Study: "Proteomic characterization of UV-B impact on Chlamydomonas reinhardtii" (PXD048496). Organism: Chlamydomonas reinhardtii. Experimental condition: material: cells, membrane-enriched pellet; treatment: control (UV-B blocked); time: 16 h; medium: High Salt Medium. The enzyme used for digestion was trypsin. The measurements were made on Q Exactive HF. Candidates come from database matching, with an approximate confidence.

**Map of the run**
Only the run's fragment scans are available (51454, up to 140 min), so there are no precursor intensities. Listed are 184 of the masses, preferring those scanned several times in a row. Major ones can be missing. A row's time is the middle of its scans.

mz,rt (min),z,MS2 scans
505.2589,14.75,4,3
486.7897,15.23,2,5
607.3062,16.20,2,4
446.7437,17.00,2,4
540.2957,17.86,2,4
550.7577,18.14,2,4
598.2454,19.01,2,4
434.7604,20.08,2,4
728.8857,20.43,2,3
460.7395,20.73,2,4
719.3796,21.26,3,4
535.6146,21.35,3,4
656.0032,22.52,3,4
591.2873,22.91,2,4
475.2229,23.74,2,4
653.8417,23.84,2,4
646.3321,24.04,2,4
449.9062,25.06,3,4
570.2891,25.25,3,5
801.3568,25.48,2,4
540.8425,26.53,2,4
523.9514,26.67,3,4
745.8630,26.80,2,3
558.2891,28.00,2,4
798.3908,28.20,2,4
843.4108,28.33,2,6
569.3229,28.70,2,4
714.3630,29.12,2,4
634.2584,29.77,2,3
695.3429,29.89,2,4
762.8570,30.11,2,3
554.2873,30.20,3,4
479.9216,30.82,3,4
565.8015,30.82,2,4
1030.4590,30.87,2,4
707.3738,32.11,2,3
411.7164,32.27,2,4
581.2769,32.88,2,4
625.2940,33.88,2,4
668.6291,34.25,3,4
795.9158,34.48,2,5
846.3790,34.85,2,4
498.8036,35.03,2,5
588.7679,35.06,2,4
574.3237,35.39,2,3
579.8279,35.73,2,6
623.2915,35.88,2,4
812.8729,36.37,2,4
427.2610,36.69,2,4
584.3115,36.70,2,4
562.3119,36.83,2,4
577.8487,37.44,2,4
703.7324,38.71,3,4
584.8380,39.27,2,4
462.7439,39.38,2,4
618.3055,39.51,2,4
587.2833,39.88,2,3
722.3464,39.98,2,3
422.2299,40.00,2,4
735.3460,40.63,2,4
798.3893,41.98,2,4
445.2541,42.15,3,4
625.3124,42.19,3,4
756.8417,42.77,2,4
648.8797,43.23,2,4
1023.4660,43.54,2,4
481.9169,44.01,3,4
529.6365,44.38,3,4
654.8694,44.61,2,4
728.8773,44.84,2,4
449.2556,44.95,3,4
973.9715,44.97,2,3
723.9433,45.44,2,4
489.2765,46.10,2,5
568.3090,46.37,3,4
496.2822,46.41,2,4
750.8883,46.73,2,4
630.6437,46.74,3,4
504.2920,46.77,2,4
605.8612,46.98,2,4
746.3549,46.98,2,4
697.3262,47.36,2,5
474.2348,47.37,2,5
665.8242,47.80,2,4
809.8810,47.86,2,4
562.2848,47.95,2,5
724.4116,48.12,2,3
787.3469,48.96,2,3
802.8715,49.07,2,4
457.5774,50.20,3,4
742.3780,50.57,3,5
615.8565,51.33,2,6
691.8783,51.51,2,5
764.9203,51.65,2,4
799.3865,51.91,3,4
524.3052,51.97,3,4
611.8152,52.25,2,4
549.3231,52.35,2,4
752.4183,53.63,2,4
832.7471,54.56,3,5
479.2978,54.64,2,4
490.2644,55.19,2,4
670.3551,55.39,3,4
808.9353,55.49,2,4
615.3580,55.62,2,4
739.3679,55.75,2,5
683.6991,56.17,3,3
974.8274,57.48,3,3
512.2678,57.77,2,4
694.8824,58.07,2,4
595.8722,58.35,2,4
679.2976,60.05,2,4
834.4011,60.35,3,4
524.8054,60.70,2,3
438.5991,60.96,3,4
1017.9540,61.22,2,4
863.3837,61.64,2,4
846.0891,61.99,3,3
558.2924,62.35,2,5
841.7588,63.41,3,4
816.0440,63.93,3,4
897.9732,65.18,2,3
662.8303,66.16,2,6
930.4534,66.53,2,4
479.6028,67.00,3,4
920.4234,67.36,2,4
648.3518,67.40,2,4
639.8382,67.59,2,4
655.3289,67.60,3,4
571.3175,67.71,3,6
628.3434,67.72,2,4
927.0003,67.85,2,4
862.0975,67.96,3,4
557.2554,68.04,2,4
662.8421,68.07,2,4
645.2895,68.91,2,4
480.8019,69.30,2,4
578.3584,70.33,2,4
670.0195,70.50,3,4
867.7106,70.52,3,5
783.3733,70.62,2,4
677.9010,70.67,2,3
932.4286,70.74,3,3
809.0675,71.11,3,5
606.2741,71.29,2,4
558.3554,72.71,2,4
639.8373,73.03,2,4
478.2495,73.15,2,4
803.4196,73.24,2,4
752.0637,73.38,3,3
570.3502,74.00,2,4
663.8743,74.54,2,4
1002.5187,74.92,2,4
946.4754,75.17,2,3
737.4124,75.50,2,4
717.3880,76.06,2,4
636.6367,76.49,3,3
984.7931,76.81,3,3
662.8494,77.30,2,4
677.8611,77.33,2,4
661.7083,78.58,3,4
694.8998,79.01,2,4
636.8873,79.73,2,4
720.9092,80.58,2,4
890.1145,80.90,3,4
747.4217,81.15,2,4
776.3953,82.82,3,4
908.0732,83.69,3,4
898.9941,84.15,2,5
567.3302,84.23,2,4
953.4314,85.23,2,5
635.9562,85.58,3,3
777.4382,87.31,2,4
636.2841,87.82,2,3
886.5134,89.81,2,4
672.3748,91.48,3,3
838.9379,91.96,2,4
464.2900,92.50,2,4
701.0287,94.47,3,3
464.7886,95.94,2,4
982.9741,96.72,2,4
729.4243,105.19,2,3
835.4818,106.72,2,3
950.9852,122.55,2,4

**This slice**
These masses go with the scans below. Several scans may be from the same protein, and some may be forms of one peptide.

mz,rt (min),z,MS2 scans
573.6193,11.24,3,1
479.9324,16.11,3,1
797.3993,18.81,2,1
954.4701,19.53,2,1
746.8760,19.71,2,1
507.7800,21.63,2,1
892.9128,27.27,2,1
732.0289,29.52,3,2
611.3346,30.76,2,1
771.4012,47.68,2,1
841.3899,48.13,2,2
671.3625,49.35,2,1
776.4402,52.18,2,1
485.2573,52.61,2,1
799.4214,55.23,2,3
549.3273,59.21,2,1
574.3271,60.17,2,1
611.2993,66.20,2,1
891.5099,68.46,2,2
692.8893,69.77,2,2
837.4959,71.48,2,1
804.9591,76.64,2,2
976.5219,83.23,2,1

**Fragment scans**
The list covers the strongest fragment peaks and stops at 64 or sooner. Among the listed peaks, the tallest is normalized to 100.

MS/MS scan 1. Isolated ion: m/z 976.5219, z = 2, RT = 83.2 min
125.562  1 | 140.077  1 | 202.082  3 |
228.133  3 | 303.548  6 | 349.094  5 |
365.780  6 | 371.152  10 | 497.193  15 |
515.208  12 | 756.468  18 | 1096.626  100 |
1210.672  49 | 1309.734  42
Interpreted peaks:
1096.626: y10
1210.672: y11
1309.734: y12
756.468: y7
228.133: b2
ID: NLSAGEAVNPGWLGANLLR
Probability: 90%
Next best: nothing close

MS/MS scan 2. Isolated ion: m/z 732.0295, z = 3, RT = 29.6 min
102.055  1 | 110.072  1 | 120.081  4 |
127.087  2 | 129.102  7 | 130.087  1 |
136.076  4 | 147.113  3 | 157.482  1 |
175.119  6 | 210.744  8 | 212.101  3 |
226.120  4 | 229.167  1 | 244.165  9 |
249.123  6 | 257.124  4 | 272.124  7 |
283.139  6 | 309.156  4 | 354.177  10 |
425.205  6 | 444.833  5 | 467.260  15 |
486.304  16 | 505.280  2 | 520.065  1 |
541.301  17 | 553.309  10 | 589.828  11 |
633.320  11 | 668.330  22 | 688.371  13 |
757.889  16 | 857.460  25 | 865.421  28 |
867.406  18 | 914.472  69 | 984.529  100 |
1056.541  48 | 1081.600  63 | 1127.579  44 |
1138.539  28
Interpreted peaks:
914.472: y11
1056.541: y13
1127.579: y14
1138.539: b13
486.304: y5
467.260: b6
354.177: b5
244.165: y2
272.124: internal AEA
129.102: y1-18
283.139: b4
226.120: internal GPA
257.124: internal AAGG
147.113: y1
212.101: internal GGP
102.055: immonium E
130.087: y1-17
ID: AGGPALAEAEAEAAAGGAGADGGKPK
Probability: 90%
Next best: nothing close

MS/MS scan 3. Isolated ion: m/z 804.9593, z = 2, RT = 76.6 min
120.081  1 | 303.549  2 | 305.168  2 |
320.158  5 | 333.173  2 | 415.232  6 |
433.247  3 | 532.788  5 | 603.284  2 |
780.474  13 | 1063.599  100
Interpreted peaks:
1063.599: y11
780.474: y8
415.232: b4-18
320.158: b3
433.247: b4
120.081: immonium F
ID: AFTLIPADAPLPAVGR
Probability: 90%
Next best: nothing close

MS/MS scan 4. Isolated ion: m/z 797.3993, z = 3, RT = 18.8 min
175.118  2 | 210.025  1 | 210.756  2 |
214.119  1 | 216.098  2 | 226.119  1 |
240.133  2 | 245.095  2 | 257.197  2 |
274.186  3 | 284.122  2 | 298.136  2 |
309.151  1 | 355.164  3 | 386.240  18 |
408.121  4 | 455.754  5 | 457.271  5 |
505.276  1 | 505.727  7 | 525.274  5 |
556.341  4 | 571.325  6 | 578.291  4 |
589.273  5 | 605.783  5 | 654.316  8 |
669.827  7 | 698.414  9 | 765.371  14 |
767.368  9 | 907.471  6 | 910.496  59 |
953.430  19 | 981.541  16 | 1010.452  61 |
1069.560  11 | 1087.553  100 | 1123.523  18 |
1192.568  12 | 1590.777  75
Interpreted peaks:
1010.452: b10
910.496: y10
953.430: b9
386.240: y4
1123.523: b11
981.541: y11
1192.568: b12-18
767.368: b7
698.414: y8
505.727: b10^2
669.827: b14^2
455.754: y10^2
605.783: b12^2
457.271: y5
556.341: y6
284.122: internal APD
240.133: internal AAP
298.136: internal PAE
216.098: internal SAG
ID: RPAEPTDADGLSAGAAPDAAVAPAAK
Probability: 90%
Next best: nothing close

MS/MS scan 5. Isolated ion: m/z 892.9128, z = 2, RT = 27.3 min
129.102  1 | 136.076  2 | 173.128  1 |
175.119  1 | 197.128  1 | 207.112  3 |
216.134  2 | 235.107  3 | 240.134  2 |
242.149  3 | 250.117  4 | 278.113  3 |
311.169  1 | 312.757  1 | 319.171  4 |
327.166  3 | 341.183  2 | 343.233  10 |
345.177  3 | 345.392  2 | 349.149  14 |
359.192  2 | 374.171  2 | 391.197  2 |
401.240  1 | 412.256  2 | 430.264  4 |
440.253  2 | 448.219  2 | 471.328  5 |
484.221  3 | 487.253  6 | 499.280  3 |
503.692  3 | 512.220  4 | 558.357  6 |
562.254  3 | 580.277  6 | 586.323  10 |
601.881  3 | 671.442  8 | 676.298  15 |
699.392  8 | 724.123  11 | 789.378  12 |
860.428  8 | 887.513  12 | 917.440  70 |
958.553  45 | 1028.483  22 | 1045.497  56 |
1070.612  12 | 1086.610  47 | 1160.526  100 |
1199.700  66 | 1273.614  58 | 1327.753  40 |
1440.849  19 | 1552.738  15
Interpreted peaks:
1160.526: y11
917.440: y9
1273.614: y12
1045.497: y10
1028.483: y10-17
676.298: y6
349.149: b3
789.378: y7
860.428: y8
319.171: y3
250.117: internal YN-28
562.254: y5
235.107: b2
278.113: internal YN
207.112: a2
242.149: internal GAL
448.219: y4
391.197: internal NYL
136.076: immonium Y
175.119: y1
ID: AYNYLDQGALNNESGR
Probability: 99%
Next best: nothing close
Likely also present: VTGSLQLQATDLSKPVK [z=2] - y3 343.233, b4 345.177, y4 471.328, y5 558.357, y6 671.442, y8 887.513, y9 958.553, y10 1086.610, y11 1199.700, y12 1327.753

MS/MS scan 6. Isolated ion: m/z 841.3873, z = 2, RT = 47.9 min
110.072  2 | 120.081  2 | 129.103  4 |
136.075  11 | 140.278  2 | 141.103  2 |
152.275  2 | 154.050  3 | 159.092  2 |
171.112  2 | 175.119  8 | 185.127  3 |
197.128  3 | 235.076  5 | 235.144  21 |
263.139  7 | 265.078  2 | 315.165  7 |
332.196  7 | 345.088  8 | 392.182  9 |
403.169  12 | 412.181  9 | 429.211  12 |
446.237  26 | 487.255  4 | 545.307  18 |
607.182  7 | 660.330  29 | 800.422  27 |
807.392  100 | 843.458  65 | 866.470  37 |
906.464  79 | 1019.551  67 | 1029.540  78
Interpreted peaks:
807.392: y7
906.464: y8
1019.551: y9
660.330: y6
446.237: y4
545.307: y5
429.211: y4-17
315.165: y3-17
332.196: y3
129.103: y1-18
120.081: immonium F
ID: GADC(+57.02)C(+57.02)VLVFDVNNAK
Probability: 99%
Next best: nothing close

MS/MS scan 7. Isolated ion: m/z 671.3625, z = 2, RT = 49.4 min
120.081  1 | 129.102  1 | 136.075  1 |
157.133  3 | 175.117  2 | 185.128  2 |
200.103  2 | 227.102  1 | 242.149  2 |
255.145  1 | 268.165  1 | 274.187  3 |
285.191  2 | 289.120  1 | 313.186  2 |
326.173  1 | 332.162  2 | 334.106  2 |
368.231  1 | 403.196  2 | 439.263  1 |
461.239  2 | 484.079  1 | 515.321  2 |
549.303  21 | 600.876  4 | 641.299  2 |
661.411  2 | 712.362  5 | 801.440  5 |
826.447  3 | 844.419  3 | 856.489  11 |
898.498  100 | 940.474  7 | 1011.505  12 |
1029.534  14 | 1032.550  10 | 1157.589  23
Interpreted peaks:
898.498: y8
1157.589: y11
1029.534: y9
1011.505: b10
801.440: y7
157.133: a2
274.187: y2
242.149: b3
185.128: b2
175.117: y1
313.186: b4
285.191: a4
200.103: internal AGA
227.102: internal PE
ID: LAGAMPEVLEGVR
Probability: 99%
Next best: nothing close
Likely also present: AIM(+15.99)ADLYPSFAK [z=2] - b3 332.162, y5 549.303, y6 712.362, y8 940.474

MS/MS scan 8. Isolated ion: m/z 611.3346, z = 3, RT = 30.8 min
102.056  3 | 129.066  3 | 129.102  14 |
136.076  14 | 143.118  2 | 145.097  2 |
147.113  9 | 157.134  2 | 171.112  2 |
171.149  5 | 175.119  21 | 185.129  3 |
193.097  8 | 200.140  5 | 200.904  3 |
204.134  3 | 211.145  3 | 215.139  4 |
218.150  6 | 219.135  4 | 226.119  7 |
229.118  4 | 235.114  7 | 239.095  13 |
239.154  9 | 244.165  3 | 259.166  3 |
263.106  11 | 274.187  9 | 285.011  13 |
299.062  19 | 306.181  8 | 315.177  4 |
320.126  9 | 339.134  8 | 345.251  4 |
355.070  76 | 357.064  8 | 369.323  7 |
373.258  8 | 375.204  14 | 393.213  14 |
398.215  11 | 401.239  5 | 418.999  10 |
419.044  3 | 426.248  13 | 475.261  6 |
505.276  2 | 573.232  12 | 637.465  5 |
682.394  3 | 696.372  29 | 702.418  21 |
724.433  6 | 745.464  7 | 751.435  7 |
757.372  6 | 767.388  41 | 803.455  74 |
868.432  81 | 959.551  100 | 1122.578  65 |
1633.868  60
Interpreted peaks: no ion series assigned
ID: none found

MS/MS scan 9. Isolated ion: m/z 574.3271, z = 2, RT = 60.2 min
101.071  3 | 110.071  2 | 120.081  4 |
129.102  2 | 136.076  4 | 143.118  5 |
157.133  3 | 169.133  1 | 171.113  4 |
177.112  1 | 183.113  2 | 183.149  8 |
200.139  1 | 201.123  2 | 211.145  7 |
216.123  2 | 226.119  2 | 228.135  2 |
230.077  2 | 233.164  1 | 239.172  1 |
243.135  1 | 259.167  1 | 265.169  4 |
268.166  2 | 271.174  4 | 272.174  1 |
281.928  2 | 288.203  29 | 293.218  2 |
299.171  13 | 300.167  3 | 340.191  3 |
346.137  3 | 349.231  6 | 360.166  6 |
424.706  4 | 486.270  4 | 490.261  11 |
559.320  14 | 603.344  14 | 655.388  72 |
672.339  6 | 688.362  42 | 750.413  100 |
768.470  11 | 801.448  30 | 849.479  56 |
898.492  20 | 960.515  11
Interpreted peaks:
750.413: y6
849.479: y7
288.203: y2
603.344: y5
299.171: b3
490.261: y4
960.515: y8-17
143.118: a2
171.113: b2
271.174: a3
120.081: immonium F
101.071: immonium Q
183.113: internal IS-18
228.135: internal QV
201.123: internal IS
200.139: internal QV-28
ID: GLQVFISDIR
Probability: 99%
Next best: nothing close

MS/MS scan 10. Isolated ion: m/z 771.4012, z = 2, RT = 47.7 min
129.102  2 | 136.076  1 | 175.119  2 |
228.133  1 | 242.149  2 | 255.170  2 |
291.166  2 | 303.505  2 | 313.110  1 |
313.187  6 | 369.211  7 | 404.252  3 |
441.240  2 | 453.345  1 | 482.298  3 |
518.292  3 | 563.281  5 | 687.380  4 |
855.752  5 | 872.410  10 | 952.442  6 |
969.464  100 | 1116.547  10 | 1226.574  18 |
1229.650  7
Interpreted peaks:
969.464: y9
872.410: y8
952.442: y9-17
313.187: b3
563.281: y5
175.119: y1
242.149: internal LQ
ID: ALQLFPPPDSATER
Probability: 90%
Next best: nothing close

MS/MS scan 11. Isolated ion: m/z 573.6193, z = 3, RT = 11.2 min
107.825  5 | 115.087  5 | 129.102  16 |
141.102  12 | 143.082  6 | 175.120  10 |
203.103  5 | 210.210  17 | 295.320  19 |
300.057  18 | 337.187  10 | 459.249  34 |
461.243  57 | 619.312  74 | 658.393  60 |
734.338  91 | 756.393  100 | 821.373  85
Interpreted peaks:
756.393: b7
734.338: y8
821.373: y9
619.312: y7
461.243: y5
175.120: y1
143.082: internal AA
115.087: internal AA-28
ID: LRSEAQAAASDASGASAR
Probability: 90%
Next best: nothing close

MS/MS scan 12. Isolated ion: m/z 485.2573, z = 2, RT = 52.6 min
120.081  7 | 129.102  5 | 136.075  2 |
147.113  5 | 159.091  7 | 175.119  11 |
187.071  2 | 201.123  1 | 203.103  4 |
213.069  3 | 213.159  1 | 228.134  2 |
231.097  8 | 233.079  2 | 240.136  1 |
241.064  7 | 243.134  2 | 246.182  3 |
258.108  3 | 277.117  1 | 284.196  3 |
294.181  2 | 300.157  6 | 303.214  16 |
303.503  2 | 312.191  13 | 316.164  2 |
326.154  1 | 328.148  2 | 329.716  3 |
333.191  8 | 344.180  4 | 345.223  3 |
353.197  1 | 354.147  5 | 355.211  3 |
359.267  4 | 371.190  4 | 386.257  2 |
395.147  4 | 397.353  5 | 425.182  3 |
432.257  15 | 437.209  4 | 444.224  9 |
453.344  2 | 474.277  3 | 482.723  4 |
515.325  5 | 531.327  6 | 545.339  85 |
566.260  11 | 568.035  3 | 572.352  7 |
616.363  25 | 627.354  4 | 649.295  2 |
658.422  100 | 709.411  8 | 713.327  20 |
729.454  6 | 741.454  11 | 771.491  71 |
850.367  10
Interpreted peaks:
545.339: y5
616.363: y6
241.064: b2
300.157: internal GEL
729.454: y7
354.147: b3
129.102: y1-18
147.113: y1
371.190: internal IAGE
359.267: y3
425.182: b4
258.108: internal AGE
213.069: a2
246.182: y2
326.154: a3
ID: C(+39.99)PIAGELVK
Probability: 70%
Next best: nothing close

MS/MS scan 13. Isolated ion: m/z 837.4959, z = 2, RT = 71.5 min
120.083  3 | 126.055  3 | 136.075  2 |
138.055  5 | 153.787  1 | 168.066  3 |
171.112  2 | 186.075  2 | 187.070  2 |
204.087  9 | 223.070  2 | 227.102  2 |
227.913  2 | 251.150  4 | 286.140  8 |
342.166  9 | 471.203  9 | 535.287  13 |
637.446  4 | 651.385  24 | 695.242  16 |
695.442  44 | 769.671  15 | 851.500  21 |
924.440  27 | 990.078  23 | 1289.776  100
Interpreted peaks:
1289.776: y13
695.442: y7
286.140: b3
187.070: b2
227.102: internal PE
171.112: internal GL
ID: GEVVPEGLVVPPALVAK
Probability: 90%
Next best: nothing close

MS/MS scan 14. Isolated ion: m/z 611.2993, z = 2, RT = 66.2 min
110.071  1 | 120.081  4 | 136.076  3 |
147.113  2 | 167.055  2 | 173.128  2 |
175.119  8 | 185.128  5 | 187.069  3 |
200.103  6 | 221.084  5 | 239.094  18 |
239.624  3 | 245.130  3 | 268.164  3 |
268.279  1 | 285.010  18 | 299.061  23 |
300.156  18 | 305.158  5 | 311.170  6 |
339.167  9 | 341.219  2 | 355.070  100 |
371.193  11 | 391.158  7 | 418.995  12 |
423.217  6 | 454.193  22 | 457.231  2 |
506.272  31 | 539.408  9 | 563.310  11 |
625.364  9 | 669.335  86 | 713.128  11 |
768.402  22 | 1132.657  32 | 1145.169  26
Interpreted peaks:
669.335: y5
506.272: y4
454.193: b4
768.402: y6
339.167: b3
175.119: y1
311.170: a3
305.158: y2-17
120.081: immonium F
136.076: immonium Y
ID: (-17.03)-QNLDVYSPFR
Probability: 99%
Next best: nothing close

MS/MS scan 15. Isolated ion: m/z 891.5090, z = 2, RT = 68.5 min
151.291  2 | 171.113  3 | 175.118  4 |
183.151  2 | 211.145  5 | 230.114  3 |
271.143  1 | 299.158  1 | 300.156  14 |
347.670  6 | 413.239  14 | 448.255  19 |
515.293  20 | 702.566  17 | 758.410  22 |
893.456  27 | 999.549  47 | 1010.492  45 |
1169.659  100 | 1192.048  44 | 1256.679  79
Interpreted peaks:
1169.659: y12
1256.679: y13
999.549: y10
758.410: y8
515.293: y5
413.239: b4
300.156: b3
175.118: y1
171.113: b2
ID: LGELLSGIQLTAAPAATR
Probability: 99%
Next best: nothing close

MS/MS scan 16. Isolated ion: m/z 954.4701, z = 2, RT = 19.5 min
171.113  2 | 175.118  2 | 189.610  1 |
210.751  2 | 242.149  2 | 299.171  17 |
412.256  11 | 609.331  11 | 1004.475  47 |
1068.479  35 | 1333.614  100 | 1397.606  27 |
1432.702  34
Interpreted peaks:
1333.614: y12-64
1004.475: y9-64
1068.479: y9
1397.606: y12
299.171: b3
412.256: b4
175.118: y1
171.113: b2
ID: AVQLVTNNPSM(+15.99)QEYAAR
Probability: 90%
Next best: nothing close

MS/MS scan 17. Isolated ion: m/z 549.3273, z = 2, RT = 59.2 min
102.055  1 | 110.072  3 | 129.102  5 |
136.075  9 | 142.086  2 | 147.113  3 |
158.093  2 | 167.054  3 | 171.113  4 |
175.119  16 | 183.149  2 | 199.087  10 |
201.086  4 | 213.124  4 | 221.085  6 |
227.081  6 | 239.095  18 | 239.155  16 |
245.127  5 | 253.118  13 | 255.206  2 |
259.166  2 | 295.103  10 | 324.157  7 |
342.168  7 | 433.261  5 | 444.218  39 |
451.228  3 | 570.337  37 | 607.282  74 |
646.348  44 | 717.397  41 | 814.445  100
Interpreted peaks:
814.445: y7
717.397: y6
570.337: y5
175.119: y1
171.113: b2
158.093: y1-17
ID: VALPFLQPGR
Probability: 95%
Next best: nothing close

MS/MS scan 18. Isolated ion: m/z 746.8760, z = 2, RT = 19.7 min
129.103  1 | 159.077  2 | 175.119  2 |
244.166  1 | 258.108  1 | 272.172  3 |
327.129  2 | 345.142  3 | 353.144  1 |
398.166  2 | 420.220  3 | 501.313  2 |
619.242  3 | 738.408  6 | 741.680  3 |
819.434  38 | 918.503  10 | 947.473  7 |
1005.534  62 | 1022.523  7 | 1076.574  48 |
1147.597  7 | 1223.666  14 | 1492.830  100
Interpreted peaks:
1005.534: y10
1076.574: y11
819.434: y8
918.503: y9
345.142: b4
420.220: y4
175.119: y1
327.129: b4-18
398.166: b5-18
159.077: b2
258.108: internal AAD
ID: SAADAASVATNLSASR with an M+1 precursor
Probability: 99%
Next best: nothing close

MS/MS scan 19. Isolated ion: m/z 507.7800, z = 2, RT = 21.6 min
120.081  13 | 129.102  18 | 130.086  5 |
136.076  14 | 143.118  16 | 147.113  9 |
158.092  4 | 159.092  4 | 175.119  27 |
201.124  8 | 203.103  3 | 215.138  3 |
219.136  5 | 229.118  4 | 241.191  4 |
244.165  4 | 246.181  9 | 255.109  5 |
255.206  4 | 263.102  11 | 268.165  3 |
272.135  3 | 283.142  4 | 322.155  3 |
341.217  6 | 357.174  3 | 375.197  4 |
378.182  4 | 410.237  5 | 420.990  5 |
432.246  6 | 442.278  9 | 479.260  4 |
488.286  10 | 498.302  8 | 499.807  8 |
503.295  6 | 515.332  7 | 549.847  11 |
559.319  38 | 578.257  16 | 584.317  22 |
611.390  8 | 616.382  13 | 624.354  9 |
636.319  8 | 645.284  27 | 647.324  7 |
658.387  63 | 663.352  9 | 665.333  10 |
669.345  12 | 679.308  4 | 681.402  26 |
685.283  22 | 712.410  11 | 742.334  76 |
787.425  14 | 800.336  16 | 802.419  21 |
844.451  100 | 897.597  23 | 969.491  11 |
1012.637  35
Interpreted peaks:
844.451: y8
658.387: y6
559.319: y5
175.119: y1
143.118: a2
787.425: y7
488.286: y4
375.197: y3
158.092: y1-17
357.174: b4
ID: GIGEVALAER
Probability: 90%
Next best: nothing close

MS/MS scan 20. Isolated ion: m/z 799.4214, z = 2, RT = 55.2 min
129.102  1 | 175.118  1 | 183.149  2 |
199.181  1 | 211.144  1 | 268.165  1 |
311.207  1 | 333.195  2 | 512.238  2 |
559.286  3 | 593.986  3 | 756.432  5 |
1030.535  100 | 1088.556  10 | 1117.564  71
Interpreted peaks:
1030.535: y9
1117.564: y10
559.286: y10^2
183.149: internal PI-28
268.165: internal GPI
175.118: y1
211.144: internal PI
ID: AAAGPISPETVQGLMR
Probability: 60%
Next best: nothing close

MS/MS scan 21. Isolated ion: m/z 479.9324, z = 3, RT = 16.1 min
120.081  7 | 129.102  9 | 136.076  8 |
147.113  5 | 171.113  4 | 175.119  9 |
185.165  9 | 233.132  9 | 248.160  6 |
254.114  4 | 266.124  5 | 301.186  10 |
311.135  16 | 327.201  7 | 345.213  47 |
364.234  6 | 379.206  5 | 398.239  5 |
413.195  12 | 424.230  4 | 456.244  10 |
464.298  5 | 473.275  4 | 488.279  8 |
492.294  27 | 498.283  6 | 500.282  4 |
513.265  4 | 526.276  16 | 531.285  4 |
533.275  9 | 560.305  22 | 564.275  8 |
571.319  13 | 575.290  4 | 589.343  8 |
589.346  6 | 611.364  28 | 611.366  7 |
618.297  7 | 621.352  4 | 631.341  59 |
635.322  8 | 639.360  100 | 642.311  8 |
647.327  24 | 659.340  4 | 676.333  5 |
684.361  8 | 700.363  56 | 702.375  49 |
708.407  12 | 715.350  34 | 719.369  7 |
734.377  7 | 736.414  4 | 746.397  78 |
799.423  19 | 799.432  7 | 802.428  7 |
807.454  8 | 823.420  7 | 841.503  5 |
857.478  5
Interpreted peaks:
639.360: b6
631.341: y6
702.375: y7
345.213: y3
492.294: b5
560.305: y5
413.195: internal HGAF
456.244: y4-17
129.102: y1-18
807.454: b8
684.361: y7-18
799.432: y8
611.366: a6
120.081: immonium F
327.201: y3-18
364.234: b3
248.160: y2
147.113: y1
379.206: internal LHGA
464.298: a5
266.124: internal HGA
736.414: b7
473.275: y4
621.352: b6-18
ID: LLHGAFPAASQPTK
Probability: 99%
Next best: nothing close

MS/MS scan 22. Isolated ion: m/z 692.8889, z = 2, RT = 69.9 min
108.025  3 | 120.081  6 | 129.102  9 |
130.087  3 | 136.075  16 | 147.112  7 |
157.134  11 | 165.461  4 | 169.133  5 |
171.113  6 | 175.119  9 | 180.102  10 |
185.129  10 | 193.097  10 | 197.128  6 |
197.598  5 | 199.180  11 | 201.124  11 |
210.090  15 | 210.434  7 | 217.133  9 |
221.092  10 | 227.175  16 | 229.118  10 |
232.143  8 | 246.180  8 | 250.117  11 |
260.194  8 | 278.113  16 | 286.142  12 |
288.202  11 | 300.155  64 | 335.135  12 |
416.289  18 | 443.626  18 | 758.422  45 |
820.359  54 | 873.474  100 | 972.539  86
Interpreted peaks:
873.474: y9
972.539: y10
300.155: b3
416.289: y4
286.142: internal VDA
157.134: a2
201.124: internal LD-28
185.129: b2
229.118: internal LD
129.102: y1-18
246.180: y2
147.112: y1
171.113: internal AV
130.087: y1-17
ID: ALDLVDAVGDAVVK
Probability: 99%
Next best: nothing close

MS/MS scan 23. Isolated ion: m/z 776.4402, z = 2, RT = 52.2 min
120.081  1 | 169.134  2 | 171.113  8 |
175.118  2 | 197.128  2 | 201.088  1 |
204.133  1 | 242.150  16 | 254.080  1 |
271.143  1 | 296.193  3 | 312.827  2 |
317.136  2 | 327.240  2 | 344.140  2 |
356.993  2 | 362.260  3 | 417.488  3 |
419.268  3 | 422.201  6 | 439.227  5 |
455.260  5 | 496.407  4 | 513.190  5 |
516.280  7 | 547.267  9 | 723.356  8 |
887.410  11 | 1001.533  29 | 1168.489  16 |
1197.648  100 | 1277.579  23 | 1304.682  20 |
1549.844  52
Interpreted peaks:
1197.648: y12
1001.533: y10
242.150: b3
547.267: y5
171.113: b2
439.227: internal PVGAN
197.128: internal PV
169.134: internal PV-28
204.133: y2
ID: VAALPVGANLVEVDGK
Probability: 90%
Next best: nothing close

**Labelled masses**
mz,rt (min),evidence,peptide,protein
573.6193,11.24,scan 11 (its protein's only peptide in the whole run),LRSEAQAAASDASGASAR,Kinesin motor domain-containing protein (A0A2K3DJH8) (rests on one peptide)
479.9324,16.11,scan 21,LLHGAFPAASQPTK,Clathrin adaptor alpha/beta/gamma-adaptin appendage Ig-like subdomain domain-containing protein (A0A2K3D282)
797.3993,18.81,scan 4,RPAEPTDADGLSAGAAPDAAVAPAAK,Uncharacterized protein (A0A2K3E3F4)
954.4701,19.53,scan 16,AVQLVTNNPSM(+15.99)QEYAAR,Clathrin adaptor alpha/beta/gamma-adaptin appendage Ig-like subdomain domain-containing protein (A0A2K3D282)
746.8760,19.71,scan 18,SAADAASVATNLSASR with an M+1 precursor,Rhodanese domain-containing protein (A0A2K3DG19)
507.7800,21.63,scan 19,GIGEVALAER,Uncharacterized protein (A0A2K3E3F4)
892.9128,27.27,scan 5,AYNYLDQGALNNESGR,clpP
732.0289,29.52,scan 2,AGGPALAEAEAEAAAGGAGADGGKPK,Activator of Hsp90 ATPase AHSA1-like N-terminal domain-containing protein (A0A2K3DZH5)
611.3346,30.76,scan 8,unknown,-
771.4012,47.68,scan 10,ALQLFPPPDSATER,Clathrin adaptor alpha/beta/gamma-adaptin appendage Ig-like subdomain domain-containing protein (A0A2K3D282)
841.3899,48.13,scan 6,GADC(+57.02)C(+57.02)VLVFDVNNAK,YPTC5
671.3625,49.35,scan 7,LAGAMPEVLEGVR,Clathrin adaptor alpha/beta/gamma-adaptin appendage Ig-like subdomain domain-containing protein (A0A2K3D282)
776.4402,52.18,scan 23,VAALPVGANLVEVDGK,Uncharacterized protein (A0A2K3E3F4)
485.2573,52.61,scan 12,C(+39.99)PIAGELVK (uncertain),"Lipoyl-binding domain-containing protein (A0A2K3E776), if the peptide is right"
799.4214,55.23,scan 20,AAAGPISPETVQGLMR (uncertain),"Clathrin adaptor alpha/beta/gamma-adaptin appendage Ig-like subdomain domain-containing protein (A0A2K3D282), if the peptide is right"
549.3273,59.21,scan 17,VALPFLQPGR,Uncharacterized protein (A0A2K3E3F4)
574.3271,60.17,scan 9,GLQVFISDIR,Clathrin adaptor alpha/beta/gamma-adaptin appendage Ig-like subdomain domain-containing protein (A0A2K3D282)
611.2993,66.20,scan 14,(-17.03)-QNLDVYSPFR,clpP
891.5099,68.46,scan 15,LGELLSGIQLTAAPAATR,Activator of Hsp90 ATPase AHSA1-like N-terminal domain-containing protein (A0A2K3DZH5)
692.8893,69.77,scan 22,ALDLVDAVGDAVVK,Rhodanese domain-containing protein (A0A2K3DG19)
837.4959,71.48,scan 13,GEVVPEGLVVPPALVAK,Rhodanese domain-containing protein (A0A2K3DG19)
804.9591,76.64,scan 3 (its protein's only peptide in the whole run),AFTLIPADAPLPAVGR,Uncharacterized protein (A0A2K3CXG4) (rests on one peptide)
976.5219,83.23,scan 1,NLSAGEAVNPGWLGANLLR,Uncharacterized protein (A0A2K3D7X5)

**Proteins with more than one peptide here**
- Scans 2 and 15: 2 peptides of Activator of Hsp90 ATPase AHSA1-like N-terminal domain-containing protein (CHLRE_03g199300v5, A0A2K3DZH5). These scans cover residues 41-58 and 164-189 of its 355 residues.
- Scans 4, 17, 19 and 23: 4 peptides of Uncharacterized protein (CHLRE_02g117900v5, A0A2K3E3F4). These scans cover residues 14-39, 48-63, 628-637 and 1101-1110 of its 1130 residues.
- Scans 5 and 14: 2 peptides of ATP-dependent Clp protease proteolytic subunit (clpP, P42380). These scans cover residues 211-220 and 315-330 of its 524 residues.
- Scans 7, 9, 10, 16 and 21: 5 peptides of Clathrin adaptor alpha/beta/gamma-adaptin appendage Ig-like subdomain domain-containing protein (CHLRE_12g488850v5, A0A2K3D282). These scans cover residues 9-18, 266-279, 374-386, 483-499 and 541-554 of its 1162 residues. Scan 20 may belong here too.
- Scans 13, 18 and 22: 3 peptides of Rhodanese domain-containing protein (CHLRE_09g416850v5, A0A2K3DG19). These scans cover residues 327-342, 397-413 and 1055-1068 of its 1690 residues.